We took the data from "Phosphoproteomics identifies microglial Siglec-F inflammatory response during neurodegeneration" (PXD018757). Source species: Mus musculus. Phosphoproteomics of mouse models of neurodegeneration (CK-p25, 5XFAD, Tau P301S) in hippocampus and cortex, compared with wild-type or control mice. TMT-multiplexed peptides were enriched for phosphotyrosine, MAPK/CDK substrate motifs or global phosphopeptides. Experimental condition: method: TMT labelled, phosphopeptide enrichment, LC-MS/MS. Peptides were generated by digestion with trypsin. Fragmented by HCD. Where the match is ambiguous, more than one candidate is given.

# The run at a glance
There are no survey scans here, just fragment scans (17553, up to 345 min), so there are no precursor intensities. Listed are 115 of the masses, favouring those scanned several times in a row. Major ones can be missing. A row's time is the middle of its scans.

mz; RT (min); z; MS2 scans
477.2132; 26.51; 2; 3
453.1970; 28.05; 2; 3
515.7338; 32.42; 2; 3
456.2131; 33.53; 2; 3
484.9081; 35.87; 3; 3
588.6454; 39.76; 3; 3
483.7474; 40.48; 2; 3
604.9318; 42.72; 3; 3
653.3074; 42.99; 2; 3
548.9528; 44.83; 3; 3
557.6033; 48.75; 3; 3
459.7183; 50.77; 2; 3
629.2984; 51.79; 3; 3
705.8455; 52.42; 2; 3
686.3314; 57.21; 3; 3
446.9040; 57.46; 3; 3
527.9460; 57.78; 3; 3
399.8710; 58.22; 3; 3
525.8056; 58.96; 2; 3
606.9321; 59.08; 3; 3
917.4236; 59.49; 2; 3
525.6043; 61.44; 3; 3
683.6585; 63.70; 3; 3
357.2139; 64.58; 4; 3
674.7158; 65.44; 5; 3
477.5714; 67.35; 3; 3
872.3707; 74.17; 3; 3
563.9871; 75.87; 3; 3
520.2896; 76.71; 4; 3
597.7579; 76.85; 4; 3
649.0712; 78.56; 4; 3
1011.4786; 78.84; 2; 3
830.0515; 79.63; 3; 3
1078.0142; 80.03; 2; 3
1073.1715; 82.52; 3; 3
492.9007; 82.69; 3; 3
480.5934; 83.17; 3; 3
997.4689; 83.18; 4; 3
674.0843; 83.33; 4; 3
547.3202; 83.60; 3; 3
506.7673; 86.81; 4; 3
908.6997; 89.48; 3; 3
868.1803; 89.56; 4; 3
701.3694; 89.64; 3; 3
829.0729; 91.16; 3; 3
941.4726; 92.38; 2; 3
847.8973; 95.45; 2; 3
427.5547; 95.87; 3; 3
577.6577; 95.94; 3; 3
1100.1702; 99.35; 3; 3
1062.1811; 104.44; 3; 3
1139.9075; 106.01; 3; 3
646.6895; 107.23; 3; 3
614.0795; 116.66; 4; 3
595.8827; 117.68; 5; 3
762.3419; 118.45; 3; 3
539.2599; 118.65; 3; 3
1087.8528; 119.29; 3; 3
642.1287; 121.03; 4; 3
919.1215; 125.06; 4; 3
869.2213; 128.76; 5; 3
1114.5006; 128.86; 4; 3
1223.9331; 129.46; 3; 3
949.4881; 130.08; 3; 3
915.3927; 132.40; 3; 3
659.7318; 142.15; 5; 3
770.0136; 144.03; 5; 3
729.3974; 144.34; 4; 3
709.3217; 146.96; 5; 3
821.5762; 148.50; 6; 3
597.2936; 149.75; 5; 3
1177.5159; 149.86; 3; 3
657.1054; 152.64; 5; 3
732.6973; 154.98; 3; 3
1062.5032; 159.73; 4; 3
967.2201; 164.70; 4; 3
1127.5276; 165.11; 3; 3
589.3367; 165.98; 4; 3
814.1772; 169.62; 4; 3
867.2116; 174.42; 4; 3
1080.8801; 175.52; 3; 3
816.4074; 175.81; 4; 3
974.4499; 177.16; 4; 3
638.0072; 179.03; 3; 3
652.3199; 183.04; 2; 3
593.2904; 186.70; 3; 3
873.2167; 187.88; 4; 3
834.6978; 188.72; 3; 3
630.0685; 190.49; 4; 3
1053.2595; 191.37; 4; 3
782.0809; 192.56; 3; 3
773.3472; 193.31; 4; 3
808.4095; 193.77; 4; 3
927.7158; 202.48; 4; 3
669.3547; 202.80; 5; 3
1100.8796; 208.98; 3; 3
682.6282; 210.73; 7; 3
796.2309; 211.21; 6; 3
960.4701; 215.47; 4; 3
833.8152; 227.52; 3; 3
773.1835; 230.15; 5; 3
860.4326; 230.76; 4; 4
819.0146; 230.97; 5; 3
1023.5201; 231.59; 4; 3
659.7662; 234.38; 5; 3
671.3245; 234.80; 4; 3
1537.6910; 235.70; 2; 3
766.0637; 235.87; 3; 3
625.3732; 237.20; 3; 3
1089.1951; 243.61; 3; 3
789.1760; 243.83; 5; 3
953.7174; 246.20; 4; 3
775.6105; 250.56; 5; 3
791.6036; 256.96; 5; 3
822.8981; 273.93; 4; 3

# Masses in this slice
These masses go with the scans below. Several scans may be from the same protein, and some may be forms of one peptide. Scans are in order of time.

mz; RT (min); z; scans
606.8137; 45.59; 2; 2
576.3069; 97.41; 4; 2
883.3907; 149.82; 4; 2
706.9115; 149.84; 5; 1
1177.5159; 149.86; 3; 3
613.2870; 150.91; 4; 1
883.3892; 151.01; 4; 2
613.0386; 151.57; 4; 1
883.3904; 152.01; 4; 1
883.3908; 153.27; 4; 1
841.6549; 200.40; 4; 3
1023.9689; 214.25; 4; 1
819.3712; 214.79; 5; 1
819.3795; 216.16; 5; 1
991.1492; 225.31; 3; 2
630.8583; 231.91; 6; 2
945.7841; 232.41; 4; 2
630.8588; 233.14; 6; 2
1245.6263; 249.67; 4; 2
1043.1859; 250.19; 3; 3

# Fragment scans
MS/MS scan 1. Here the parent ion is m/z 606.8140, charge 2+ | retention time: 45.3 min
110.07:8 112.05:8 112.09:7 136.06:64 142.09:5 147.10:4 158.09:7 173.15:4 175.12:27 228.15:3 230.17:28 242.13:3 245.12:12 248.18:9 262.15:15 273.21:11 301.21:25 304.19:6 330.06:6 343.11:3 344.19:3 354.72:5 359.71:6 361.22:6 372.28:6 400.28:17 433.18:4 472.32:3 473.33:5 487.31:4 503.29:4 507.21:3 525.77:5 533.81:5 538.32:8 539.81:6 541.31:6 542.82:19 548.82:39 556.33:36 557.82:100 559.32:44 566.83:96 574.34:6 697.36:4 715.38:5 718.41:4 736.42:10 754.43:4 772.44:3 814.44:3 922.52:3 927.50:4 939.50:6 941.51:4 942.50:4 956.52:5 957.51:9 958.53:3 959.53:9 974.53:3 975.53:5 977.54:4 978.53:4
Annotation: 175.12 y1+ | 262.15 y2+ | 361.22 y3+ | 559.32 y5+ | 301.21 b1+ | 400.28 b2+ | 487.31 b3+ | 158.09 y1-NH3+ | 245.12 y2-NH3+ | 344.19 y3-NH3+ | 541.31 y5-H2O+ | 715.38 y7-H3PO4+ | 814.44 y8-H3PO4+ | 556.33 b4-H3PO4+ | 754.43 b6-H3PO4+ | 273.21 a1+ | 372.28 a2+ | 557.82 prec-H3PO4++ | 112.09 immonium R-NH3 | 230.17 intact tag
Matches: {"(tmt)-AVSS(ph)PTVSR": 0.98}
Protein: Tubulin polymerization-promoting protein (Tppp, Q7TQD2)

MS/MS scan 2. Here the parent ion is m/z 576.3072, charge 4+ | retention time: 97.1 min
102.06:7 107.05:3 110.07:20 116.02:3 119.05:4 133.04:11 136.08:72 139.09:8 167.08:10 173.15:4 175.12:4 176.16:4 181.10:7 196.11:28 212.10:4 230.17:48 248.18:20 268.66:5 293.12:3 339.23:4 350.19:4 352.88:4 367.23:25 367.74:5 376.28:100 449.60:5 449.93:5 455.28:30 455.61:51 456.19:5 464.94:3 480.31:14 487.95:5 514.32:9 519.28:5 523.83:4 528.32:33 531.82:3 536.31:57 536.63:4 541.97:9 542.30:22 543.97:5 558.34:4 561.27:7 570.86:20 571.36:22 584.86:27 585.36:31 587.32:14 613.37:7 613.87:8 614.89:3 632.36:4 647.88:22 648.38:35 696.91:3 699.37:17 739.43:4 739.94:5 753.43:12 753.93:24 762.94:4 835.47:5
Annotation: 376.28 y1+ | 536.31 y2+ | 268.66 y2++ | 699.37 y3+ | 350.19 y3++ | 367.23 b1+ | 480.31 b2+ | 528.32 b7++ | 584.86 b8++ | 613.37 b9++ | 519.28 y2-NH3+ | 647.88 b10-H3PO4++ | 753.43 b12-H3PO4++ | 339.23 a1+ | 212.10 internal-PN | 110.07 immonium H | 133.04 immonium C(cam) | 136.08 immonium Y | 230.17 intact tag | 585.36 b8++ M+1 | 613.87 b9++ M+1 | 648.38 b10-H3PO4++ M+1
Matches: {"(tmt)-HIPRPPQLGS(ph)PNYC(cam)K(tmt)": 0.99}
Protein: Voltage-gated potassium channel KCNC1 (Kcnc1, P15388)

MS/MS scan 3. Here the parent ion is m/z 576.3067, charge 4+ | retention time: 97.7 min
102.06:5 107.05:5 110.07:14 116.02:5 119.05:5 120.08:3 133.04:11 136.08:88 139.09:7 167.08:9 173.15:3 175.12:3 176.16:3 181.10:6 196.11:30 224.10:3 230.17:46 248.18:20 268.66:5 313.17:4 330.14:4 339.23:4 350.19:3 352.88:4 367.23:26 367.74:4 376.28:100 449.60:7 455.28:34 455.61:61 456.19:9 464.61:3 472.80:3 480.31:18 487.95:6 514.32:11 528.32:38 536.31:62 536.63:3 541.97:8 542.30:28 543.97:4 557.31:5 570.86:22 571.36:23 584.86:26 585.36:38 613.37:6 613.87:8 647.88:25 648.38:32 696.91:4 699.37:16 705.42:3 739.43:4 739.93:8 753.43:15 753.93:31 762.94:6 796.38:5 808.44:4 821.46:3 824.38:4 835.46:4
Same precursor as scan 2. Shared peaks include scan 2's b7++, b8++, b9++, y1+, y2+, y2++, y3+ and y3++.
Annotation: 376.28 y1+ | 536.31 y2+ | 268.66 y2++ | 699.37 y3+ | 350.19 y3++ | 367.23 b1+ | 480.31 b2+ | 528.32 b7++ | 584.86 b8++ | 613.37 b9++ | 796.38 y4-NH3+ | 647.88 b10-H3PO4++ | 753.43 b12-H3PO4++ | 339.23 a1+ | 110.07 immonium H | 133.04 immonium C(cam) | 136.08 immonium Y | 230.17 intact tag | 613.87 b9++ M+1 | 648.38 b10-H3PO4++ M+1
Matches: {"(tmt)-HIPRPPQLGS(ph)PNYC(cam)K(tmt)": 0.99}
Protein: Voltage-gated potassium channel KCNC1 (Kcnc1, P15388)

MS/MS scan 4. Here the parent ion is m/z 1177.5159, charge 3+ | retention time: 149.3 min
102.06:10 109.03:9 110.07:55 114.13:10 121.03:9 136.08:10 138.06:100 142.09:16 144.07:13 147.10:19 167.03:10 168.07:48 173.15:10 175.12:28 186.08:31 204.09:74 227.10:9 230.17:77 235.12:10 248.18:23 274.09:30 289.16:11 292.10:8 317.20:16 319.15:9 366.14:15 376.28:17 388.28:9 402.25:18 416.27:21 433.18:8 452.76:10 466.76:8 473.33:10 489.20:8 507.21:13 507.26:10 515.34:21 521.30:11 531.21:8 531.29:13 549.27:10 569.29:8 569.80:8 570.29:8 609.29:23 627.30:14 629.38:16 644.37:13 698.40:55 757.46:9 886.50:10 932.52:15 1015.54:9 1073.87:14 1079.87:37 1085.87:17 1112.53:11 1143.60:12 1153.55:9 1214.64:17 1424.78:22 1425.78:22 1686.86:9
Annotation: 175.12 y1+ | 289.16 y2+ | 402.25 y3+ | 531.29 y4+ | 644.37 y5+ | 757.46 y6+ | 886.50 y7+ | 1015.54 y8+ | 1143.60 y9+ | 1214.64 y10+ | 1424.78 y12+ | 317.20 b1+ | 416.27 b2+ | 515.34 b3+ | 629.38 b4+ | 698.40 b5-H3PO4+ | 932.52 b7-H3PO4+ | 466.76 b7-H3PO4++ | 388.28 a2+ | 102.06 immonium E | 110.07 immonium H | 230.17 intact tag | 1425.78 y12+ M+1
Matches: {"(tmt)-SVVNS(ph)PHHS(ph)TQS(ph)DTC(cam)PLAQEEILEINR": 0.30, "(tmt)-SVVNS(ph)PHHS(ph)T(ph)QSDTC(cam)PLAQEEILEINR": 0.20, "(tmt)-SVVNS(ph)PHHS(ph)TQSDT(ph)C(cam)PLAQEEILEINR": 0.15, "(tmt)-SVVNS(ph)PHHST(ph)QS(ph)DTC(cam)PLAQEEILEINR": 0.10}
These differ only in where the modification sits.
Protein: Voltage-gated potassium channel KCNC1 (Kcnc1, P15388)

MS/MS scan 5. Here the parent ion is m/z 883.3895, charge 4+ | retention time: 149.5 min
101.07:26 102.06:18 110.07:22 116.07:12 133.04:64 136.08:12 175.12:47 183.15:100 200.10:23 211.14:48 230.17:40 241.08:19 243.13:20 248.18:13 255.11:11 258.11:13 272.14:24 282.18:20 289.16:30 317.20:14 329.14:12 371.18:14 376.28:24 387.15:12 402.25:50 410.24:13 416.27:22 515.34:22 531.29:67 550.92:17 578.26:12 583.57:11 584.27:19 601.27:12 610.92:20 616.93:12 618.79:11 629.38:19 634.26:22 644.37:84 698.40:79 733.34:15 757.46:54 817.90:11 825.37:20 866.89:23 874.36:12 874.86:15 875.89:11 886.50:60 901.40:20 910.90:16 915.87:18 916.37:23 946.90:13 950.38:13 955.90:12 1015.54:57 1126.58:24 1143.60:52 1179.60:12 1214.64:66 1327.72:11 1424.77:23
Annotation: 175.12 y1+ | 289.16 y2+ | 402.25 y3+ | 531.29 y4+ | 644.37 y5+ | 757.46 y6+ | 886.50 y7+ | 1015.54 y8+ | 1143.60 y9+ | 1214.64 y10+ | 1327.72 y11+ | 1424.77 y12+ | 317.20 b1+ | 416.27 b2+ | 515.34 b3+ | 629.38 b4+ | 584.27 b8++ | 272.14 y2-NH3+ | 1126.58 y9-NH3+ | 698.40 b5-H3PO4+ | 618.79 b9-H3PO4++ | 733.34 b11-H3PO4++ | 874.36 b13-H3PO4++ | 183.15 internal-PL-CO | 200.10 internal-AQ | 211.14 internal-PL | 243.13 internal-EI | 258.11 internal-QE | 282.18 internal-PLA | 329.14 internal-AQE | 371.18 internal-C(cam)PL | 387.15 internal-QEE | 410.24 internal-PLAQ | 101.07 immonium Q | 102.06 immonium E | 110.07 immonium H | 133.04 immonium C(cam) | 230.17 intact tag | 874.86 b13-H3PO4++ M+1
Matches: {"(tmt)-SVVNS(ph)PHHS(ph)TQS(ph)DTC(cam)PLAQEEILEINR": 0.75, "(tmt)-SVVNS(ph)PHHS(ph)TQSDT(ph)C(cam)PLAQEEILEINR": 0.10, "(tmt)-SVVNS(ph)PHHS(ph)T(ph)QSDTC(cam)PLAQEEILEINR": 0.05, "(tmt)-SVVNS(ph)PHHST(ph)QS(ph)DTC(cam)PLAQEEILEINR": 0.05}
These differ only in where the modification sits.
Protein: Voltage-gated potassium channel KCNC1 (Kcnc1, P15388)

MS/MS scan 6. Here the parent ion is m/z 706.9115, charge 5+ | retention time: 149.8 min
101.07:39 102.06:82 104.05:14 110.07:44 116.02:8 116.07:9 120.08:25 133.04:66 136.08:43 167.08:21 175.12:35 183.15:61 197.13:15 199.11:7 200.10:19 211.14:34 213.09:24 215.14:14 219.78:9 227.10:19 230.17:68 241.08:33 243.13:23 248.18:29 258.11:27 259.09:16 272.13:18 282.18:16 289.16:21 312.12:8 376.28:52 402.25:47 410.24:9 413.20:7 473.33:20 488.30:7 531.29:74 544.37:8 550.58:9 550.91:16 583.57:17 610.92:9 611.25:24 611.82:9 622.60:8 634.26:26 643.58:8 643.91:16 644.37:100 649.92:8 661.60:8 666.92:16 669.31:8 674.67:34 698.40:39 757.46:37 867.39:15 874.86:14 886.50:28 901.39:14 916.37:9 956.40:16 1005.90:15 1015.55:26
Annotation: 175.12 y1+ | 289.16 y2+ | 402.25 y3+ | 531.29 y4+ | 644.37 y5+ | 757.46 y6+ | 886.50 y7+ | 1015.55 y8+ | 272.13 y2-NH3+ | 698.40 b5-H3PO4+ | 669.31 b10-H3PO4++ | 282.18 internal-PLA | 410.24 internal-PLAQ | 101.07 immonium Q | 102.06 immonium E | 110.07 immonium H | 133.04 immonium C(cam) | 230.17 intact tag
Matches: {"(tmt)-SVVNS(ph)PHHS(ph)TQS(ph)DTC(cam)PLAQEEILEINR": 0.35, "(tmt)-SVVNS(ph)PHHS(ph)TQSDT(ph)C(cam)PLAQEEILEINR": 0.20, "(tmt)-SVVNS(ph)PHHST(ph)QS(ph)DTC(cam)PLAQEEILEINR": 0.15, "(tmt)-SVVNS(ph)PHHST(ph)QSDT(ph)C(cam)PLAQEEILEINR": 0.10}
These differ only in where the modification sits.
Protein: Voltage-gated potassium channel KCNC1 (Kcnc1, P15388), if the peptide is right

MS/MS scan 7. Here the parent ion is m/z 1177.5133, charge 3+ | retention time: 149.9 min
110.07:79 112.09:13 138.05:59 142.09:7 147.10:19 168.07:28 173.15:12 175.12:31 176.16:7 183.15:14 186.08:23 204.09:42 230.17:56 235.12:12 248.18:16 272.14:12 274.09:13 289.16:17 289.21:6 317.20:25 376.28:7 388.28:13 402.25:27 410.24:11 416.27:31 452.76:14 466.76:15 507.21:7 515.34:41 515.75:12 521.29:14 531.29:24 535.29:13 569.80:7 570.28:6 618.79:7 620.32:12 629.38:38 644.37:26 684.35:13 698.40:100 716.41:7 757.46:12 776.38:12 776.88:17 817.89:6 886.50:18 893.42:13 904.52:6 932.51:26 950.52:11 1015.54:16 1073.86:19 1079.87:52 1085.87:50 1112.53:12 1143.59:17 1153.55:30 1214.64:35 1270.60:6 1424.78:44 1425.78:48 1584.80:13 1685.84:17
Annotation: 175.12 y1+ | 289.16 y2+ | 402.25 y3+ | 531.29 y4+ | 644.37 y5+ | 757.46 y6+ | 886.50 y7+ | 1015.54 y8+ | 1143.59 y9+ | 1214.64 y10+ | 1424.78 y12+ | 1584.80 y13+ | 1685.84 y14+ | 317.20 b1+ | 416.27 b2+ | 515.34 b3+ | 629.38 b4+ | 515.75 b7++ | 272.14 y2-NH3+ | 698.40 b5-H3PO4+ | 932.51 b7-H3PO4+ | 466.76 b7-H3PO4++ | 535.29 b8-H3PO4++ | 618.79 b9-H3PO4++ | 289.21 a1+ | 388.28 a2+ | 235.12 internal-PH | 410.24 internal-PLAQ | 110.07 immonium H | 112.09 immonium R-NH3 | 230.17 intact tag | 1425.78 y12+ M+1
Matches: {"(tmt)-SVVNS(ph)PHHS(ph)TQS(ph)DTC(cam)PLAQEEILEINR": 0.50, "(tmt)-SVVNS(ph)PHHS(ph)T(ph)QSDTC(cam)PLAQEEILEINR": 0.25, "(tmt)-SVVNS(ph)PHHS(ph)TQSDT(ph)C(cam)PLAQEEILEINR": 0.10}
These differ only in where the modification sits.
Protein: Voltage-gated potassium channel KCNC1 (Kcnc1, P15388)

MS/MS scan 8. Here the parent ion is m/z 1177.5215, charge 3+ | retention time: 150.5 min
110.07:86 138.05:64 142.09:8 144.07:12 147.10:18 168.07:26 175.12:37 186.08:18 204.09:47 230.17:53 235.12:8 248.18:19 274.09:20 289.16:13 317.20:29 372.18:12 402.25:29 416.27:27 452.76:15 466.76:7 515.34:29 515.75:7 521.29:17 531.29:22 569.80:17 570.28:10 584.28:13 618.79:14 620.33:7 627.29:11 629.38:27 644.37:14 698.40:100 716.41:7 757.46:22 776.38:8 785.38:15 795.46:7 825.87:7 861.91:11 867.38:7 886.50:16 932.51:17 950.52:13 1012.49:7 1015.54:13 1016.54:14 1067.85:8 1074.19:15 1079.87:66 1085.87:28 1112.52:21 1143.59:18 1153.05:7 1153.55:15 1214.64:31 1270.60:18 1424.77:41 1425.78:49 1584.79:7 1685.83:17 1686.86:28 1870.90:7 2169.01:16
Annotation: 175.12 y1+ | 289.16 y2+ | 402.25 y3+ | 531.29 y4+ | 644.37 y5+ | 757.46 y6+ | 886.50 y7+ | 1015.54 y8+ | 1143.59 y9+ | 1214.64 y10+ | 1424.77 y12+ | 1584.79 y13+ | 317.20 b1+ | 416.27 b2+ | 515.34 b3+ | 629.38 b4+ | 515.75 b7++ | 584.28 b8++ | 698.40 b5-H3PO4+ | 795.46 b6-H3PO4+ | 932.51 b7-H3PO4+ | 1012.49 b7-H2O+ | 466.76 b7-H3PO4++ | 618.79 b9-H3PO4++ | 235.12 internal-PH | 372.18 internal-PHH | 110.07 immonium H | 230.17 intact tag | 1016.54 y8+ M+1 | 1425.78 y12+ M+1
Matches: {"(tmt)-SVVNS(ph)PHHS(ph)TQS(ph)DTC(cam)PLAQEEILEINR": 0.60, "(tmt)-SVVNS(ph)PHHS(ph)T(ph)QSDTC(cam)PLAQEEILEINR": 0.25, "(tmt)-SVVNS(ph)PHHS(ph)TQSDT(ph)C(cam)PLAQEEILEINR": 0.10}
These differ only in where the modification sits.
Protein: Voltage-gated potassium channel KCNC1 (Kcnc1, P15388)

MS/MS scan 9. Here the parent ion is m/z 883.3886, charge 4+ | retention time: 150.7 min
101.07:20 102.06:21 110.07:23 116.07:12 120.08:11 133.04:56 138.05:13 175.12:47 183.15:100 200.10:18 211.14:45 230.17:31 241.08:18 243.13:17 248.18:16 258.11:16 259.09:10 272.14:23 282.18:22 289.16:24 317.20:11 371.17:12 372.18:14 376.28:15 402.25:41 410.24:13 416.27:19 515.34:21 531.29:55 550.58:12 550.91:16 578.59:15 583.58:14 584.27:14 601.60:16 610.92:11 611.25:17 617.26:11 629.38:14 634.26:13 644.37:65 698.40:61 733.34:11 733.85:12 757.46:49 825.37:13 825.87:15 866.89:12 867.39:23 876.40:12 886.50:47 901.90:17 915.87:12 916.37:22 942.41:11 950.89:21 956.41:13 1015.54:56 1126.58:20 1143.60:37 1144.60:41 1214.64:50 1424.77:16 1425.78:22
Annotation: 175.12 y1+ | 289.16 y2+ | 402.25 y3+ | 531.29 y4+ | 644.37 y5+ | 757.46 y6+ | 886.50 y7+ | 1015.54 y8+ | 1143.60 y9+ | 1214.64 y10+ | 1424.77 y12+ | 317.20 b1+ | 416.27 b2+ | 515.34 b3+ | 629.38 b4+ | 272.14 y2-NH3+ | 1126.58 y9-NH3+ | 698.40 b5-H3PO4+ | 733.34 b11-H3PO4++ | 183.15 internal-PL-CO | 200.10 internal-AQ | 211.14 internal-PL | 241.08 internal-EE-H2O | 243.13 internal-EI | 258.11 internal-QE | 259.09 internal-EE | 282.18 internal-PLA | 371.17 internal-C(cam)PL | 372.18 internal-PHH | 410.24 internal-PLAQ | 101.07 immonium Q | 102.06 immonium E | 110.07 immonium H | 133.04 immonium C(cam) | 230.17 intact tag | 733.85 b11-H3PO4++ M+1 | 1144.60 y9+ M+1 | 1425.78 y12+ M+1
Matches: {"(tmt)-SVVNS(ph)PHHS(ph)TQS(ph)DTC(cam)PLAQEEILEINR": 0.40, "(tmt)-SVVNS(ph)PHHS(ph)TQSDT(ph)C(cam)PLAQEEILEINR": 0.25, "(tmt)-SVVNS(ph)PHHST(ph)QS(ph)DTC(cam)PLAQEEILEINR": 0.15, "(tmt)-SVVNS(ph)PHHST(ph)QSDT(ph)C(cam)PLAQEEILEINR": 0.10}
These differ only in where the modification sits.
Protein: Voltage-gated potassium channel KCNC1 (Kcnc1, P15388)

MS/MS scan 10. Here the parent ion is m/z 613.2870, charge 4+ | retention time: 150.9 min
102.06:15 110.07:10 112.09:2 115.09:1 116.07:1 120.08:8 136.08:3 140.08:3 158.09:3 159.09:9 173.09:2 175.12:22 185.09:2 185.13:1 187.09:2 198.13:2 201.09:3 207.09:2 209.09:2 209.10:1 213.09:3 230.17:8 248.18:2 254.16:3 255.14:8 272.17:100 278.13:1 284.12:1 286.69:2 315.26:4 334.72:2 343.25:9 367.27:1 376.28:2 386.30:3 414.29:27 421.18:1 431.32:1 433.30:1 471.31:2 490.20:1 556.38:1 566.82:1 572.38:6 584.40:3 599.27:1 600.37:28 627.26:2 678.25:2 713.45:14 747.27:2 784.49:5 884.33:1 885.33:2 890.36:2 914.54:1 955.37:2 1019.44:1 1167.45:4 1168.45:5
Annotation: 175.12 y1+ | 272.17 y2+ | 343.25 b1+ | 414.29 b2+ | 600.37 b3+ | 713.45 b4+ | 784.49 b5+ | 158.09 y1-NH3+ | 254.16 y2-H2O+ | 255.14 y2-NH3+ | 315.26 a1+ | 386.30 a2+ | 572.38 a3+ | 173.09 internal-AE-CO | 185.09 internal-PD-CO | 185.13 internal-LA | 201.09 internal-AE | 209.10 internal-AH | 213.09 internal-PD | 284.12 internal-PDA | 421.18 internal-PDAH | 102.06 immonium E | 110.07 immonium H | 112.09 immonium R-NH3 | 120.08 immonium F | 136.08 immonium Y | 159.09 immonium W | 230.17 intact tag
Matches: {"(tmt)-LAWLAEPDAHS(ph)HFDYDPR picked at isotope +1": 0.45, "(tmt)-LAWLAEPDAHSHFDY(ph)DPR picked at isotope +1": 0.45}
These differ only in where the modification sits.
Protein: Voltage-gated potassium channel KCNC1 (Kcnc1, P15388)

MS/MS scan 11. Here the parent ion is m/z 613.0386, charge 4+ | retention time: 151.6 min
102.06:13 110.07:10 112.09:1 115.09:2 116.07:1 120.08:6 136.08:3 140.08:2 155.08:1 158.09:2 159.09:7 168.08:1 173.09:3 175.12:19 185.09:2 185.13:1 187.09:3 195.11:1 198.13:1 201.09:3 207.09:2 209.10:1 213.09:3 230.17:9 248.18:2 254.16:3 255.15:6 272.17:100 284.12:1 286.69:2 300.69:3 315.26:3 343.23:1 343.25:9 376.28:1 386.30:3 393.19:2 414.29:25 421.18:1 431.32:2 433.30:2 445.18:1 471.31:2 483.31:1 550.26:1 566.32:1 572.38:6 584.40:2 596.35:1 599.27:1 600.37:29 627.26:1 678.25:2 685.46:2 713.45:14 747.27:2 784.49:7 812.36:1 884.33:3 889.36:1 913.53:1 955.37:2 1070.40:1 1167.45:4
Annotation: 175.12 y1+ | 272.17 y2+ | 550.26 y4+ | 812.36 y6+ | 343.25 b1+ | 414.29 b2+ | 600.37 b3+ | 713.45 b4+ | 784.49 b5+ | 913.53 b6+ | 158.09 y1-NH3+ | 254.16 y2-H2O+ | 255.15 y2-NH3+ | 315.26 a1+ | 386.30 a2+ | 572.38 a3+ | 685.46 a4+ | 173.09 internal-AE-CO | 185.09 internal-PD-CO | 185.13 internal-LA | 201.09 internal-AE | 209.10 internal-AH | 213.09 internal-PD | 284.12 internal-PDA | 421.18 internal-PDAH | 102.06 immonium E | 110.07 immonium H | 112.09 immonium R-NH3 | 120.08 immonium F | 136.08 immonium Y | 159.09 immonium W | 230.17 intact tag
Matches: {"(tmt)-LAWLAEPDAHS(ph)HFDYDPR": 0.99}
Protein: Voltage-gated potassium channel KCNC1 (Kcnc1, P15388)

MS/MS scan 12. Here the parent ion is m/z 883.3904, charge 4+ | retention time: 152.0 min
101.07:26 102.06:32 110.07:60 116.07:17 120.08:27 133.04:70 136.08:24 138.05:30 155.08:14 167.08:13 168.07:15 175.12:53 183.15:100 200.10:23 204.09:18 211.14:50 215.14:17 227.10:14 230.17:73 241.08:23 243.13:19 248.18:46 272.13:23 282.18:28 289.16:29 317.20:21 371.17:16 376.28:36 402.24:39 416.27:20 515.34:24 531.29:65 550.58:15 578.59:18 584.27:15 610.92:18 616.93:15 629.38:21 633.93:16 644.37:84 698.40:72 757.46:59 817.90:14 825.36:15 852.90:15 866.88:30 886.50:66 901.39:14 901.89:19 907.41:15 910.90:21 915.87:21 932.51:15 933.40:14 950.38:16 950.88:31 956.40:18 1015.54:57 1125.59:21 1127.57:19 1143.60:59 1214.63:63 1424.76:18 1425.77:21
Annotation: 175.12 y1+ | 289.16 y2+ | 402.24 y3+ | 531.29 y4+ | 644.37 y5+ | 757.46 y6+ | 886.50 y7+ | 1015.54 y8+ | 1143.60 y9+ | 1214.63 y10+ | 1424.76 y12+ | 317.20 b1+ | 416.27 b2+ | 515.34 b3+ | 629.38 b4+ | 272.13 y2-NH3+ | 1125.59 y9-H2O+ | 698.40 b5-H3PO4+ | 932.51 b7-H3PO4+ | 183.15 internal-PL-CO | 200.10 internal-AQ | 211.14 internal-PL | 215.14 internal-EI-CO | 243.13 internal-EI | 282.18 internal-PLA | 371.17 internal-C(cam)PL | 101.07 immonium Q | 102.06 immonium E | 110.07 immonium H | 133.04 immonium C(cam) | 230.17 intact tag | 1425.77 y12+ M+1
Matches: {"(tmt)-SVVNS(ph)PHHS(ph)TQS(ph)DTC(cam)PLAQEEILEINR": 0.30, "(tmt)-SVVNS(ph)PHHS(ph)T(ph)QSDTC(cam)PLAQEEILEINR": 0.15, "(tmt)-SVVNS(ph)PHHST(ph)QS(ph)DTC(cam)PLAQEEILEINR": 0.15, "(tmt)-SVVNS(ph)PHHSTQS(ph)DT(ph)C(cam)PLAQEEILEINR": 0.15}
These differ only in where the modification sits.
Protein: Voltage-gated potassium channel KCNC1 (Kcnc1, P15388), if the peptide is right

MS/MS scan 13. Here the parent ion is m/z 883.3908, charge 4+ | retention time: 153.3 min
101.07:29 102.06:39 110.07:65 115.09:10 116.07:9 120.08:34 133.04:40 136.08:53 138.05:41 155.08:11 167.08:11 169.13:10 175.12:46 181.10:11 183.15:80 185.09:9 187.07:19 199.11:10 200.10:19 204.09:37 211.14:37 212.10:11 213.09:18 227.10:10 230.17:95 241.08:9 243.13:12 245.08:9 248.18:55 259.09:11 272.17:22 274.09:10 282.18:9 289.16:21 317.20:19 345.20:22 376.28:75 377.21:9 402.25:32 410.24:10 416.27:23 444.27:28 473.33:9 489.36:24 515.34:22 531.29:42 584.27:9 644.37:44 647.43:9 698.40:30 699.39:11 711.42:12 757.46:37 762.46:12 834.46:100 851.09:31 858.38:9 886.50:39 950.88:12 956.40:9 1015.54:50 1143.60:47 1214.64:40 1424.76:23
Annotation: 175.12 y1+ | 289.16 y2+ | 402.25 y3+ | 531.29 y4+ | 644.37 y5+ | 757.46 y6+ | 886.50 y7+ | 1015.54 y8+ | 1143.60 y9+ | 1214.64 y10+ | 317.20 b1+ | 416.27 b2+ | 515.34 b3+ | 584.27 b8++ | 698.40 b5-H3PO4+ | 282.18 internal-PLA | 410.24 internal-PLAQ | 101.07 immonium Q | 102.06 immonium E | 110.07 immonium H | 133.04 immonium C(cam) | 230.17 intact tag
Matches: {"(tmt)-SVVNS(ph)PHHS(ph)TQS(ph)DTC(cam)PLAQEEILEINR": 0.30, "(tmt)-SVVNS(ph)PHHS(ph)T(ph)QSDTC(cam)PLAQEEILEINR": 0.20, "(tmt)-SVVNS(ph)PHHS(ph)TQSDT(ph)C(cam)PLAQEEILEINR": 0.15, "(tmt)-SVVNS(ph)PHHST(ph)QS(ph)DTC(cam)PLAQEEILEINR": 0.15}
These differ only in where the modification sits.
Protein: Voltage-gated potassium channel KCNC1 (Kcnc1, P15388), if the peptide is right

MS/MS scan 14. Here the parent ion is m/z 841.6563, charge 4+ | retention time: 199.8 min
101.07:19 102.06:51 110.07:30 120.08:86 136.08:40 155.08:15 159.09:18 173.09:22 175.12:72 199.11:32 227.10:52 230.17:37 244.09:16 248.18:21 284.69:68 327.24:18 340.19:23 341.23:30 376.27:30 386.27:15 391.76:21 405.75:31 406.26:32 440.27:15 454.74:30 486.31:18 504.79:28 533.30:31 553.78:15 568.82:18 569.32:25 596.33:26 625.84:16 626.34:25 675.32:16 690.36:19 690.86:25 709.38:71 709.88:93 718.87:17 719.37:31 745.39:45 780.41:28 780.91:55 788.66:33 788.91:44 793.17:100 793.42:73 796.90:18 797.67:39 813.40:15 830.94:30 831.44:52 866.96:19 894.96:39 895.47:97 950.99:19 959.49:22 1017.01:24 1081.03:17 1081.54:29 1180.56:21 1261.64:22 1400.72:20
Annotation: 175.12 y1+ | 596.33 y10++ | 709.38 y12++ | 780.41 y14++ | 830.94 y15++ | 894.96 y17++ | 959.49 y18++ | 386.27 b1+ | 454.74 b5++ | 1400.72 y12-NH3+ | 284.69 b3-H3PO4++ | 341.23 b4-H3PO4++ | 405.75 b5-H3PO4++ | 553.78 b7-H3PO4++ | 340.19 internal-PEL | 102.06 immonium E | 120.08 immonium F | 230.17 intact tag | 406.26 b5-H3PO4++ M+1 | 709.88 y12++ M+1 | 831.44 y15++ M+1
Matches: {"(tmt)-RLS(ph)LES(ph)EGANEGATAAPELSALEEAFRR": 0.90}
Protein: Tubulin polymerization-promoting protein (Tppp, Q7TQD2)

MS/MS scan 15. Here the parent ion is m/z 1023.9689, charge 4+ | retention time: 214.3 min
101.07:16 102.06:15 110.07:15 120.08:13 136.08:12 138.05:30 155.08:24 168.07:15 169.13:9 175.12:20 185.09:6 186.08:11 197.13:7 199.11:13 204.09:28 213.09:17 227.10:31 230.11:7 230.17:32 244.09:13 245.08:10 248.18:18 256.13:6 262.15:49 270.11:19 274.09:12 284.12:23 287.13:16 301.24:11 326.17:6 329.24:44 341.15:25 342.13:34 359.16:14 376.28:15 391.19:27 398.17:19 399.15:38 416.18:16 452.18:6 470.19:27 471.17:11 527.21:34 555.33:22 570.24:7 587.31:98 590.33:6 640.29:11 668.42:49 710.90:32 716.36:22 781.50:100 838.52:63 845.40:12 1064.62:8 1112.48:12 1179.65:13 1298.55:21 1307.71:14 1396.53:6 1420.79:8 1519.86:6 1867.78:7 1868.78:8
Annotation: 175.12 y1+ | 262.15 y2+ | 391.19 y3+ | 587.31 y5+ | 716.36 y6+ | 845.40 y7+ | 329.24 b1+ | 555.33 b3+ | 668.42 b4+ | 781.50 b5+ | 838.52 b6+ | 1064.62 b8+ | 1179.65 b9+ | 1307.71 b10+ | 1420.79 b11+ | 1519.86 b12+ | 1396.53 y12-H3PO4+ | 301.24 a1+ | 155.08 internal-GP | 169.13 internal-PV-CO | 185.09 internal-PD-CO | 197.13 internal-PV | 199.11 internal-PE-CO | 213.09 internal-PD | 227.10 internal-PE | 244.09 internal-DQ | 245.08 internal-ED | 270.11 internal-GPD | 284.12 internal-GPE | 326.17 internal-EPV | 341.15 internal-PDQ | 342.13 internal-PED | 398.17 internal-GPDQ | 399.15 internal-GPED | 470.19 internal-PEDQ | 570.24 internal-PEDEV | 101.07 immonium Q | 102.06 immonium E | 230.17 intact tag
Matches: {"(tmt)-VPELLGPEDQLVLGPDQPEDEVGES(ph)S(ph)EEEPVESR": 0.99}
Protein: Caveolae-associated protein 3 (Cavin3, Q91VJ2)

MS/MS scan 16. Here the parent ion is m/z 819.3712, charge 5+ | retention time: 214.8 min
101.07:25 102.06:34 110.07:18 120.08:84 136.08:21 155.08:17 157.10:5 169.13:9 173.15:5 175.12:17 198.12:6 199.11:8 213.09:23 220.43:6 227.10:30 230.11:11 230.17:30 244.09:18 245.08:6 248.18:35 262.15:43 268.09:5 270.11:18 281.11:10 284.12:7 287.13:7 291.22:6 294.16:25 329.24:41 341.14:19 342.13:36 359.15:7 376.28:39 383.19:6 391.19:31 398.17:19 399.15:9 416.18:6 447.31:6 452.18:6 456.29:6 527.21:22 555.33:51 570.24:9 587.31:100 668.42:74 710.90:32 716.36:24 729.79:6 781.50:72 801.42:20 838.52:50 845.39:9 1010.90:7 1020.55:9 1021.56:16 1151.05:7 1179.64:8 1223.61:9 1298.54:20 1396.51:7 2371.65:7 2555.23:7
The same neutral mass as scan 15, in a different charge state. The peaks in common include that scan's b6+, b9+, y1+, y2+, y3+, y5+, y6+ and y7+.
Annotation: 175.12 y1+ | 262.15 y2+ | 391.19 y3+ | 587.31 y5+ | 294.16 y5++ | 716.36 y6+ | 845.39 y7+ | 329.24 b1+ | 555.33 b3+ | 668.42 b4+ | 781.50 b5+ | 838.52 b6+ | 1179.64 b9+ | 1396.51 y12-H3PO4+ | 155.08 internal-GP | 157.10 internal-VG | 199.11 internal-PE-CO | 213.09 internal-PD | 227.10 internal-PE | 244.09 internal-DQ | 245.08 internal-ED | 270.11 internal-GPD | 284.12 internal-GPE | 341.14 internal-PDQ | 342.13 internal-PED | 383.19 internal-LGPD | 398.17 internal-GPDQ | 399.15 internal-GPED | 570.24 internal-PEDEV | 101.07 immonium Q | 102.06 immonium E | 230.17 intact tag
Matches: {"(tmt)-VPELLGPEDQLVLGPDQPEDEVGES(ph)S(ph)EEEPVESR": 0.90}
Protein: Caveolae-associated protein 3 (Cavin3, Q91VJ2)

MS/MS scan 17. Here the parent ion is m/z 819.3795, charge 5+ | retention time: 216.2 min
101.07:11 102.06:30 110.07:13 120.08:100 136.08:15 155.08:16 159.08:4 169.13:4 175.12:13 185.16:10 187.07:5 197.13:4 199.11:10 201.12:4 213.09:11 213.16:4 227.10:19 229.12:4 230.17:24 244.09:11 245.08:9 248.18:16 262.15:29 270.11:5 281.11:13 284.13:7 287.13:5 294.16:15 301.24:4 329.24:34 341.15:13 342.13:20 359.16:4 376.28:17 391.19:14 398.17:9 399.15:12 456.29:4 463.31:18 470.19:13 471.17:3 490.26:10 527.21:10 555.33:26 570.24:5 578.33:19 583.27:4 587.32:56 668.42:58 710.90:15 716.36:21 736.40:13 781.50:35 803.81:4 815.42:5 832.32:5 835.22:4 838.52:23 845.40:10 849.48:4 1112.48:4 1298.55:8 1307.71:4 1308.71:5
The same neutral mass as scan 15, in a different charge state, but 2 min later. The peaks in common include scan 15's b6+, b10+, y1+, y2+, y3+, y5+, y6+ and y7+.
Annotation: 175.12 y1+ | 262.15 y2+ | 391.19 y3+ | 490.26 y4+ | 587.32 y5+ | 294.16 y5++ | 716.36 y6+ | 845.40 y7+ | 329.24 b1+ | 555.33 b3+ | 668.42 b4+ | 781.50 b5+ | 838.52 b6+ | 1307.71 b10+ | 301.24 a1+ | 270.11 internal-GPD | 284.13 internal-GPE | 341.15 internal-PDQ | 342.13 internal-PED | 398.17 internal-GPDQ | 399.15 internal-GPED | 470.19 internal-PEDQ | 471.17 internal-PEDE | 570.24 internal-PEDEV | 583.27 internal-PEDQL | 101.07 immonium Q | 102.06 immonium E | 230.17 intact tag | 1308.71 b10+ M+1
Matches: {"(tmt)-VPELLGPEDQLVLGPDQPEDEVGES(ph)S(ph)EEEPVESR": 0.90}
Protein: Caveolae-associated protein 3 (Cavin3, Q91VJ2)

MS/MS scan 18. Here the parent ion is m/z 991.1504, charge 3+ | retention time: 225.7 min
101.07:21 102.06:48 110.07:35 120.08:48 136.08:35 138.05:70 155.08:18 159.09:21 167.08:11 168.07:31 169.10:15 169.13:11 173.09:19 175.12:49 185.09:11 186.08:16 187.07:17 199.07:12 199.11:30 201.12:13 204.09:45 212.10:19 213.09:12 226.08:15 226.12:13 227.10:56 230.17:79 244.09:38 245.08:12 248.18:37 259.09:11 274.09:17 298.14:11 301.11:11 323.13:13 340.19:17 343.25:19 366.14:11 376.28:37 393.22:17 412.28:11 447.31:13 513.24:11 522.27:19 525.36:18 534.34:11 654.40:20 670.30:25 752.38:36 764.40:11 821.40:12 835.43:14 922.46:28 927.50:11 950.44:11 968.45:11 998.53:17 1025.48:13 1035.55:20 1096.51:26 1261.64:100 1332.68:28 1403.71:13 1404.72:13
Annotation: 175.12 y1+ | 393.22 y3+ | 522.27 y4+ | 764.40 y6+ | 835.43 y7+ | 922.46 y8+ | 1035.55 y9+ | 1261.64 y11+ | 1332.68 y12+ | 1403.71 y13+ | 343.25 b1+ | 752.38 b4+ | 968.45 b6+ | 1025.48 b7+ | 1096.51 b8+ | 412.28 b2-H3PO4+ | 525.36 b3-H3PO4+ | 654.40 b4-H3PO4+ | 821.40 b5-H2O+ | 950.44 b6-H2O+ | 927.50 b7-H3PO4+ | 998.53 b8-H3PO4+ | 298.14 internal-APE | 301.11 internal-NEG | 340.19 internal-PEL | 102.06 immonium E | 120.08 immonium F | 230.17 intact tag | 1404.72 y13+ M+1
Matches: {"(tmt)-LS(ph)LESEGANEGATAAPELSALEEAFR": 0.99}
Protein: Tubulin polymerization-promoting protein (Tppp, Q7TQD2)

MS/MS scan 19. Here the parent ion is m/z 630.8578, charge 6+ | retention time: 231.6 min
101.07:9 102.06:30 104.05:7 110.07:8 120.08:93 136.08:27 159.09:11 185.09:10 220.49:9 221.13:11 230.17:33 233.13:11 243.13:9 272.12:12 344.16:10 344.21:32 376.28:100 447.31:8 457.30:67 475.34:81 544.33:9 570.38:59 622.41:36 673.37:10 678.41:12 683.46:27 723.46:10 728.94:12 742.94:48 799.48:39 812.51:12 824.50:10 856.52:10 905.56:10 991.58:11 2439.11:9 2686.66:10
Annotation: 376.28 y1+ | 475.34 y2+ | 622.41 y3+ | 723.46 y4+ | 824.50 y5+ | 344.21 b1+ | 457.30 b2+ | 570.38 b3+ | 683.46 b4+ | 812.51 b5+ | 678.41 b8++ | 742.94 b9++ | 799.48 b10++ | 905.56 b12++ | 991.58 b14++ | 243.13 internal-LE | 272.12 internal-VGD | 544.33 internal-EGK(tmt) | 673.37 internal-EEGK(tmt) | 101.07 immonium Q | 102.06 immonium E | 120.08 immonium F | 136.08 immonium Y | 230.17 intact tag
Matches: {"(tmt)-NIILEEGK(tmt)EILVGDVGQTVDDPYTTFVK(tmt)": 0.99}
Protein: Cofilin-1 (Cfl1, P18760)

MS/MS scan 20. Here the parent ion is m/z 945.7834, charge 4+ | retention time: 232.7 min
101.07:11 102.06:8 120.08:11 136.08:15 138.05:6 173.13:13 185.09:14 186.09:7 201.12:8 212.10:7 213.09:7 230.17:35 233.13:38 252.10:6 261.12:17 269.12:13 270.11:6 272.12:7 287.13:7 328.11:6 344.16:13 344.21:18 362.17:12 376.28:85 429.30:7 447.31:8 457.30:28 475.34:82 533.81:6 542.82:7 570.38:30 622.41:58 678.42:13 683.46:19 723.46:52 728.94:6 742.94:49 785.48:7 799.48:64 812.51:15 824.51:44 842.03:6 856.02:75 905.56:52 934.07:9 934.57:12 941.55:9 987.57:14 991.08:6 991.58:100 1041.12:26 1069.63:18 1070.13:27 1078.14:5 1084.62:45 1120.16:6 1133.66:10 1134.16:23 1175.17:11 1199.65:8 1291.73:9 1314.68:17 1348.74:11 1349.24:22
The same neutral mass as scan 19, at another charge. Shared peaks include that scan's b10++, b12++, b14++, y1+, y2+, y3+, y4+ and y5+.
Annotation: 376.28 y1+ | 475.34 y2+ | 622.41 y3+ | 723.46 y4+ | 824.51 y5+ | 987.57 y6+ | 1084.62 y7+ | 542.82 y7++ | 1199.65 y8+ | 1314.68 y9+ | 344.21 b1+ | 457.30 b2+ | 570.38 b3+ | 683.46 b4+ | 812.51 b5+ | 941.55 b6+ | 678.42 b8++ | 742.94 b9++ | 799.48 b10++ | 856.02 b11++ | 905.56 b12++ | 934.07 b13++ | 991.58 b14++ | 1041.12 b15++ | 1069.63 b16++ | 1133.66 b17++ | 1348.74 b21++ | 533.81 y7-H2O++ | 1175.17 b18-H2O++ | 429.30 a2+ | 173.13 internal-TV-CO | 185.09 internal-DP-CO | 186.09 internal-GQ | 201.12 internal-TV | 213.09 internal-DP | 233.13 internal-PY-CO | 261.12 internal-PY | 269.12 internal-GQT-H2O | 272.12 internal-VGD | 287.13 internal-GQT | 328.11 internal-DDP | 344.16 internal-PYT-H2O | 362.17 internal-PYT | 101.07 immonium Q | 102.06 immonium E | 120.08 immonium F | 136.08 immonium Y | 230.17 intact tag | 934.57 b13++ M+1 | 1070.13 b16++ M+1 | 1134.16 b17++ M+1 | 1349.24 b21++ M+1
Matches: {"(tmt)-NIILEEGK(tmt)EILVGDVGQTVDDPYTTFVK(tmt)": 0.99}
Protein: Cofilin-1 (Cfl1, P18760)

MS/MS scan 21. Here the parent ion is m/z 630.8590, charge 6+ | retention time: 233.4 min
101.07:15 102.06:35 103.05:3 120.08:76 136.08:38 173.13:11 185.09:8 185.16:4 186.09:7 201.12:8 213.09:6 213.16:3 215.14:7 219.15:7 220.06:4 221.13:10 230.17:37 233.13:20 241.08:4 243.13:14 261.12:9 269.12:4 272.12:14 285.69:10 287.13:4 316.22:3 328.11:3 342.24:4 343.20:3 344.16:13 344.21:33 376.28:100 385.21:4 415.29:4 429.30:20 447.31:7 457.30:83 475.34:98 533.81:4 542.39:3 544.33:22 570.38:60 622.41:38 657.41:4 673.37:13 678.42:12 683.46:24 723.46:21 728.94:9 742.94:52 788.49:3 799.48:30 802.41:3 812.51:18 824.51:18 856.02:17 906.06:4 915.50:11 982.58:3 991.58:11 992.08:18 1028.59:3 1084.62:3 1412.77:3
The same neutral mass as scan 20, in a different charge state. Shared peaks include scan 20's b11++, b14++, y1+, y2+, y3+, y4+, y5+ and y7+.
Annotation: 376.28 y1+ | 475.34 y2+ | 622.41 y3+ | 723.46 y4+ | 824.51 y5+ | 1084.62 y7+ | 344.21 b1+ | 457.30 b2+ | 570.38 b3+ | 683.46 b4+ | 812.51 b5+ | 678.42 b8++ | 742.94 b9++ | 799.48 b10++ | 856.02 b11++ | 991.58 b14++ | 533.81 y7-H2O++ | 982.58 b14-H2O++ | 316.22 a1+ | 429.30 a2+ | 542.39 a3+ | 173.13 internal-TV-CO | 185.09 internal-DP-CO | 185.16 internal-LV-CO | 186.09 internal-GQ | 201.12 internal-TV | 213.09 internal-DP | 213.16 internal-LV | 215.14 internal-LE-CO | 233.13 internal-PY-CO | 243.13 internal-LE | 261.12 internal-PY | 269.12 internal-GQT-H2O | 272.12 internal-VGD | 287.13 internal-GQT | 328.11 internal-DDP | 385.21 internal-LVGD | 415.29 internal-GK(tmt) | 544.33 internal-EGK(tmt) | 657.41 internal-GK(tmt)EI | 673.37 internal-EEGK(tmt) | 101.07 immonium Q | 102.06 immonium E | 120.08 immonium F | 136.08 immonium Y | 230.17 intact tag | 992.08 b14++ M+1
Matches: {"(tmt)-NIILEEGK(tmt)EILVGDVGQTVDDPYTTFVK(tmt)": 0.99}
Protein: Cofilin-1 (Cfl1, P18760)

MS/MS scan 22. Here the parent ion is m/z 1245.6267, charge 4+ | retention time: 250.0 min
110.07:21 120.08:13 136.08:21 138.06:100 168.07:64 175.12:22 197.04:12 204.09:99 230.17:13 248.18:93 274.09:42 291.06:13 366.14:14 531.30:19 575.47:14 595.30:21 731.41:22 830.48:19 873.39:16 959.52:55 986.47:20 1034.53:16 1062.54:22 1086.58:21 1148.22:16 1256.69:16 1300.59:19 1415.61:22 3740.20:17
Annotation: no ion series assigned
Matches: unidentified

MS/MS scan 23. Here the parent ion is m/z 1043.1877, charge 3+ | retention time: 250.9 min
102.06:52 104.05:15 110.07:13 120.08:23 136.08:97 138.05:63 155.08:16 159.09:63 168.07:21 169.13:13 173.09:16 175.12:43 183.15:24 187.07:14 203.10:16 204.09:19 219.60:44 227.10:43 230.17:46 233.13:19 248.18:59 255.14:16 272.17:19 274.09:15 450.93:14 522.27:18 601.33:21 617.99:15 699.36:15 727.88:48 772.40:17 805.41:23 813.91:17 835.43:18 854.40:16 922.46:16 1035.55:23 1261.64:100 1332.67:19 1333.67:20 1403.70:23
Compared with scan 18, this peptide measures about 156.11 Da heavier. The peaks in common include scan 18's y1+, y4+, y7+, y8+, y9+, y11+, y12+ and y13+.
Annotation: 175.12 y1+ | 522.27 y4+ | 835.43 y7+ | 922.46 y8+ | 1035.55 y9+ | 1261.64 y11+ | 1332.67 y12+ | 1403.70 y13+ | 699.36 b11-H3PO4++ | 727.88 b12-H3PO4++ | 813.91 b14-H3PO4++ | 854.40 b14-NH3++ | 102.06 immonium E | 120.08 immonium F | 230.17 intact tag | 1333.67 y12+ M+1
Matches: {"(tmt)-RLSLES(ph)EGANEGATAAPELSALEEAFR": 0.65, "(tmt)-RLS(ph)LESEGANEGATAAPELSALEEAFR": 0.20, "(tmt)-RLSLESEGANEGAT(ph)AAPELSALEEAFR": 0.05}
These differ only in where the modification sits.
Protein: Tubulin polymerization-promoting protein (Tppp, Q7TQD2)

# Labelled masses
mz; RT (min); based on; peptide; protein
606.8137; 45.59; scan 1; (tmt)-AVSS(ph)PTVSR; Tppp
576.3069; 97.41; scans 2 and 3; (tmt)-HIPRPPQLGS(ph)PNYC(cam)K(tmt); Kcnc1
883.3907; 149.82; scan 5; (tmt)-SVVNS(ph)PHHS(ph)TQS(ph)DTC(cam)PLAQEEILEINR (site uncertain); Kcnc1
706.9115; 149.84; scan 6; (tmt)-SVVNS(ph)PHHS(ph)TQS(ph)DTC(cam)PLAQEEILEINR (only a guess); Kcnc1, if the peptide is right
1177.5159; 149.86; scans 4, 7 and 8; (tmt)-SVVNS(ph)PHHS(ph)TQS(ph)DTC(cam)PLAQEEILEINR (site uncertain); Kcnc1
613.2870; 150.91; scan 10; (tmt)-LAWLAEPDAHS(ph)HFDYDPR picked at isotope +1 (site uncertain); Kcnc1
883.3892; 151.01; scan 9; (tmt)-SVVNS(ph)PHHS(ph)TQS(ph)DTC(cam)PLAQEEILEINR (site uncertain); Kcnc1
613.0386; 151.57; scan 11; (tmt)-LAWLAEPDAHS(ph)HFDYDPR; Kcnc1
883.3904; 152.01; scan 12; (tmt)-SVVNS(ph)PHHS(ph)TQS(ph)DTC(cam)PLAQEEILEINR (only a guess); Kcnc1, if the peptide is right
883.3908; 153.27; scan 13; (tmt)-SVVNS(ph)PHHS(ph)TQS(ph)DTC(cam)PLAQEEILEINR (only a guess); Kcnc1, if the peptide is right
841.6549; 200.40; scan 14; (tmt)-RLS(ph)LES(ph)EGANEGATAAPELSALEEAFRR; Tppp
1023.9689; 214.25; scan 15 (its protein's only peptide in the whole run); (tmt)-VPELLGPEDQLVLGPDQPEDEVGES(ph)S(ph)EEEPVESR; Cavin3 (rests on one peptide)
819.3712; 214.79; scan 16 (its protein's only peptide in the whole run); (tmt)-VPELLGPEDQLVLGPDQPEDEVGES(ph)S(ph)EEEPVESR; Cavin3 (rests on one peptide)
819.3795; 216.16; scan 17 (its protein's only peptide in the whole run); (tmt)-VPELLGPEDQLVLGPDQPEDEVGES(ph)S(ph)EEEPVESR; Cavin3 (rests on one peptide)
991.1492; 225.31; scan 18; (tmt)-LS(ph)LESEGANEGATAAPELSALEEAFR; Tppp
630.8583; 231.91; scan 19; (tmt)-NIILEEGK(tmt)EILVGDVGQTVDDPYTTFVK(tmt); Cfl1
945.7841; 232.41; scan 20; (tmt)-NIILEEGK(tmt)EILVGDVGQTVDDPYTTFVK(tmt); Cfl1
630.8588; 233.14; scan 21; (tmt)-NIILEEGK(tmt)EILVGDVGQTVDDPYTTFVK(tmt); Cfl1
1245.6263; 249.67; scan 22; unassigned; -
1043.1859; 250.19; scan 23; (tmt)-RLSLES(ph)EGANEGATAAPELSALEEAFR (site uncertain); Tppp

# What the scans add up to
- Scans 1, 14, 18 and 23: 4 peptides of Tubulin polymerization-promoting protein (Tppp, Q7TQD2). These scans cover residues 29-56 and 156-164 of its 218 residues.
- Scans 2, 3, 4, 5, 7, 8, 9, 10 and 11: 3 peptides of Voltage-gated potassium channel KCNC1 (Kcnc1, P15388). These scans cover residues 34-51 and 459-500 of its 511 residues. Scans 6, 12 and 13 may belong here too.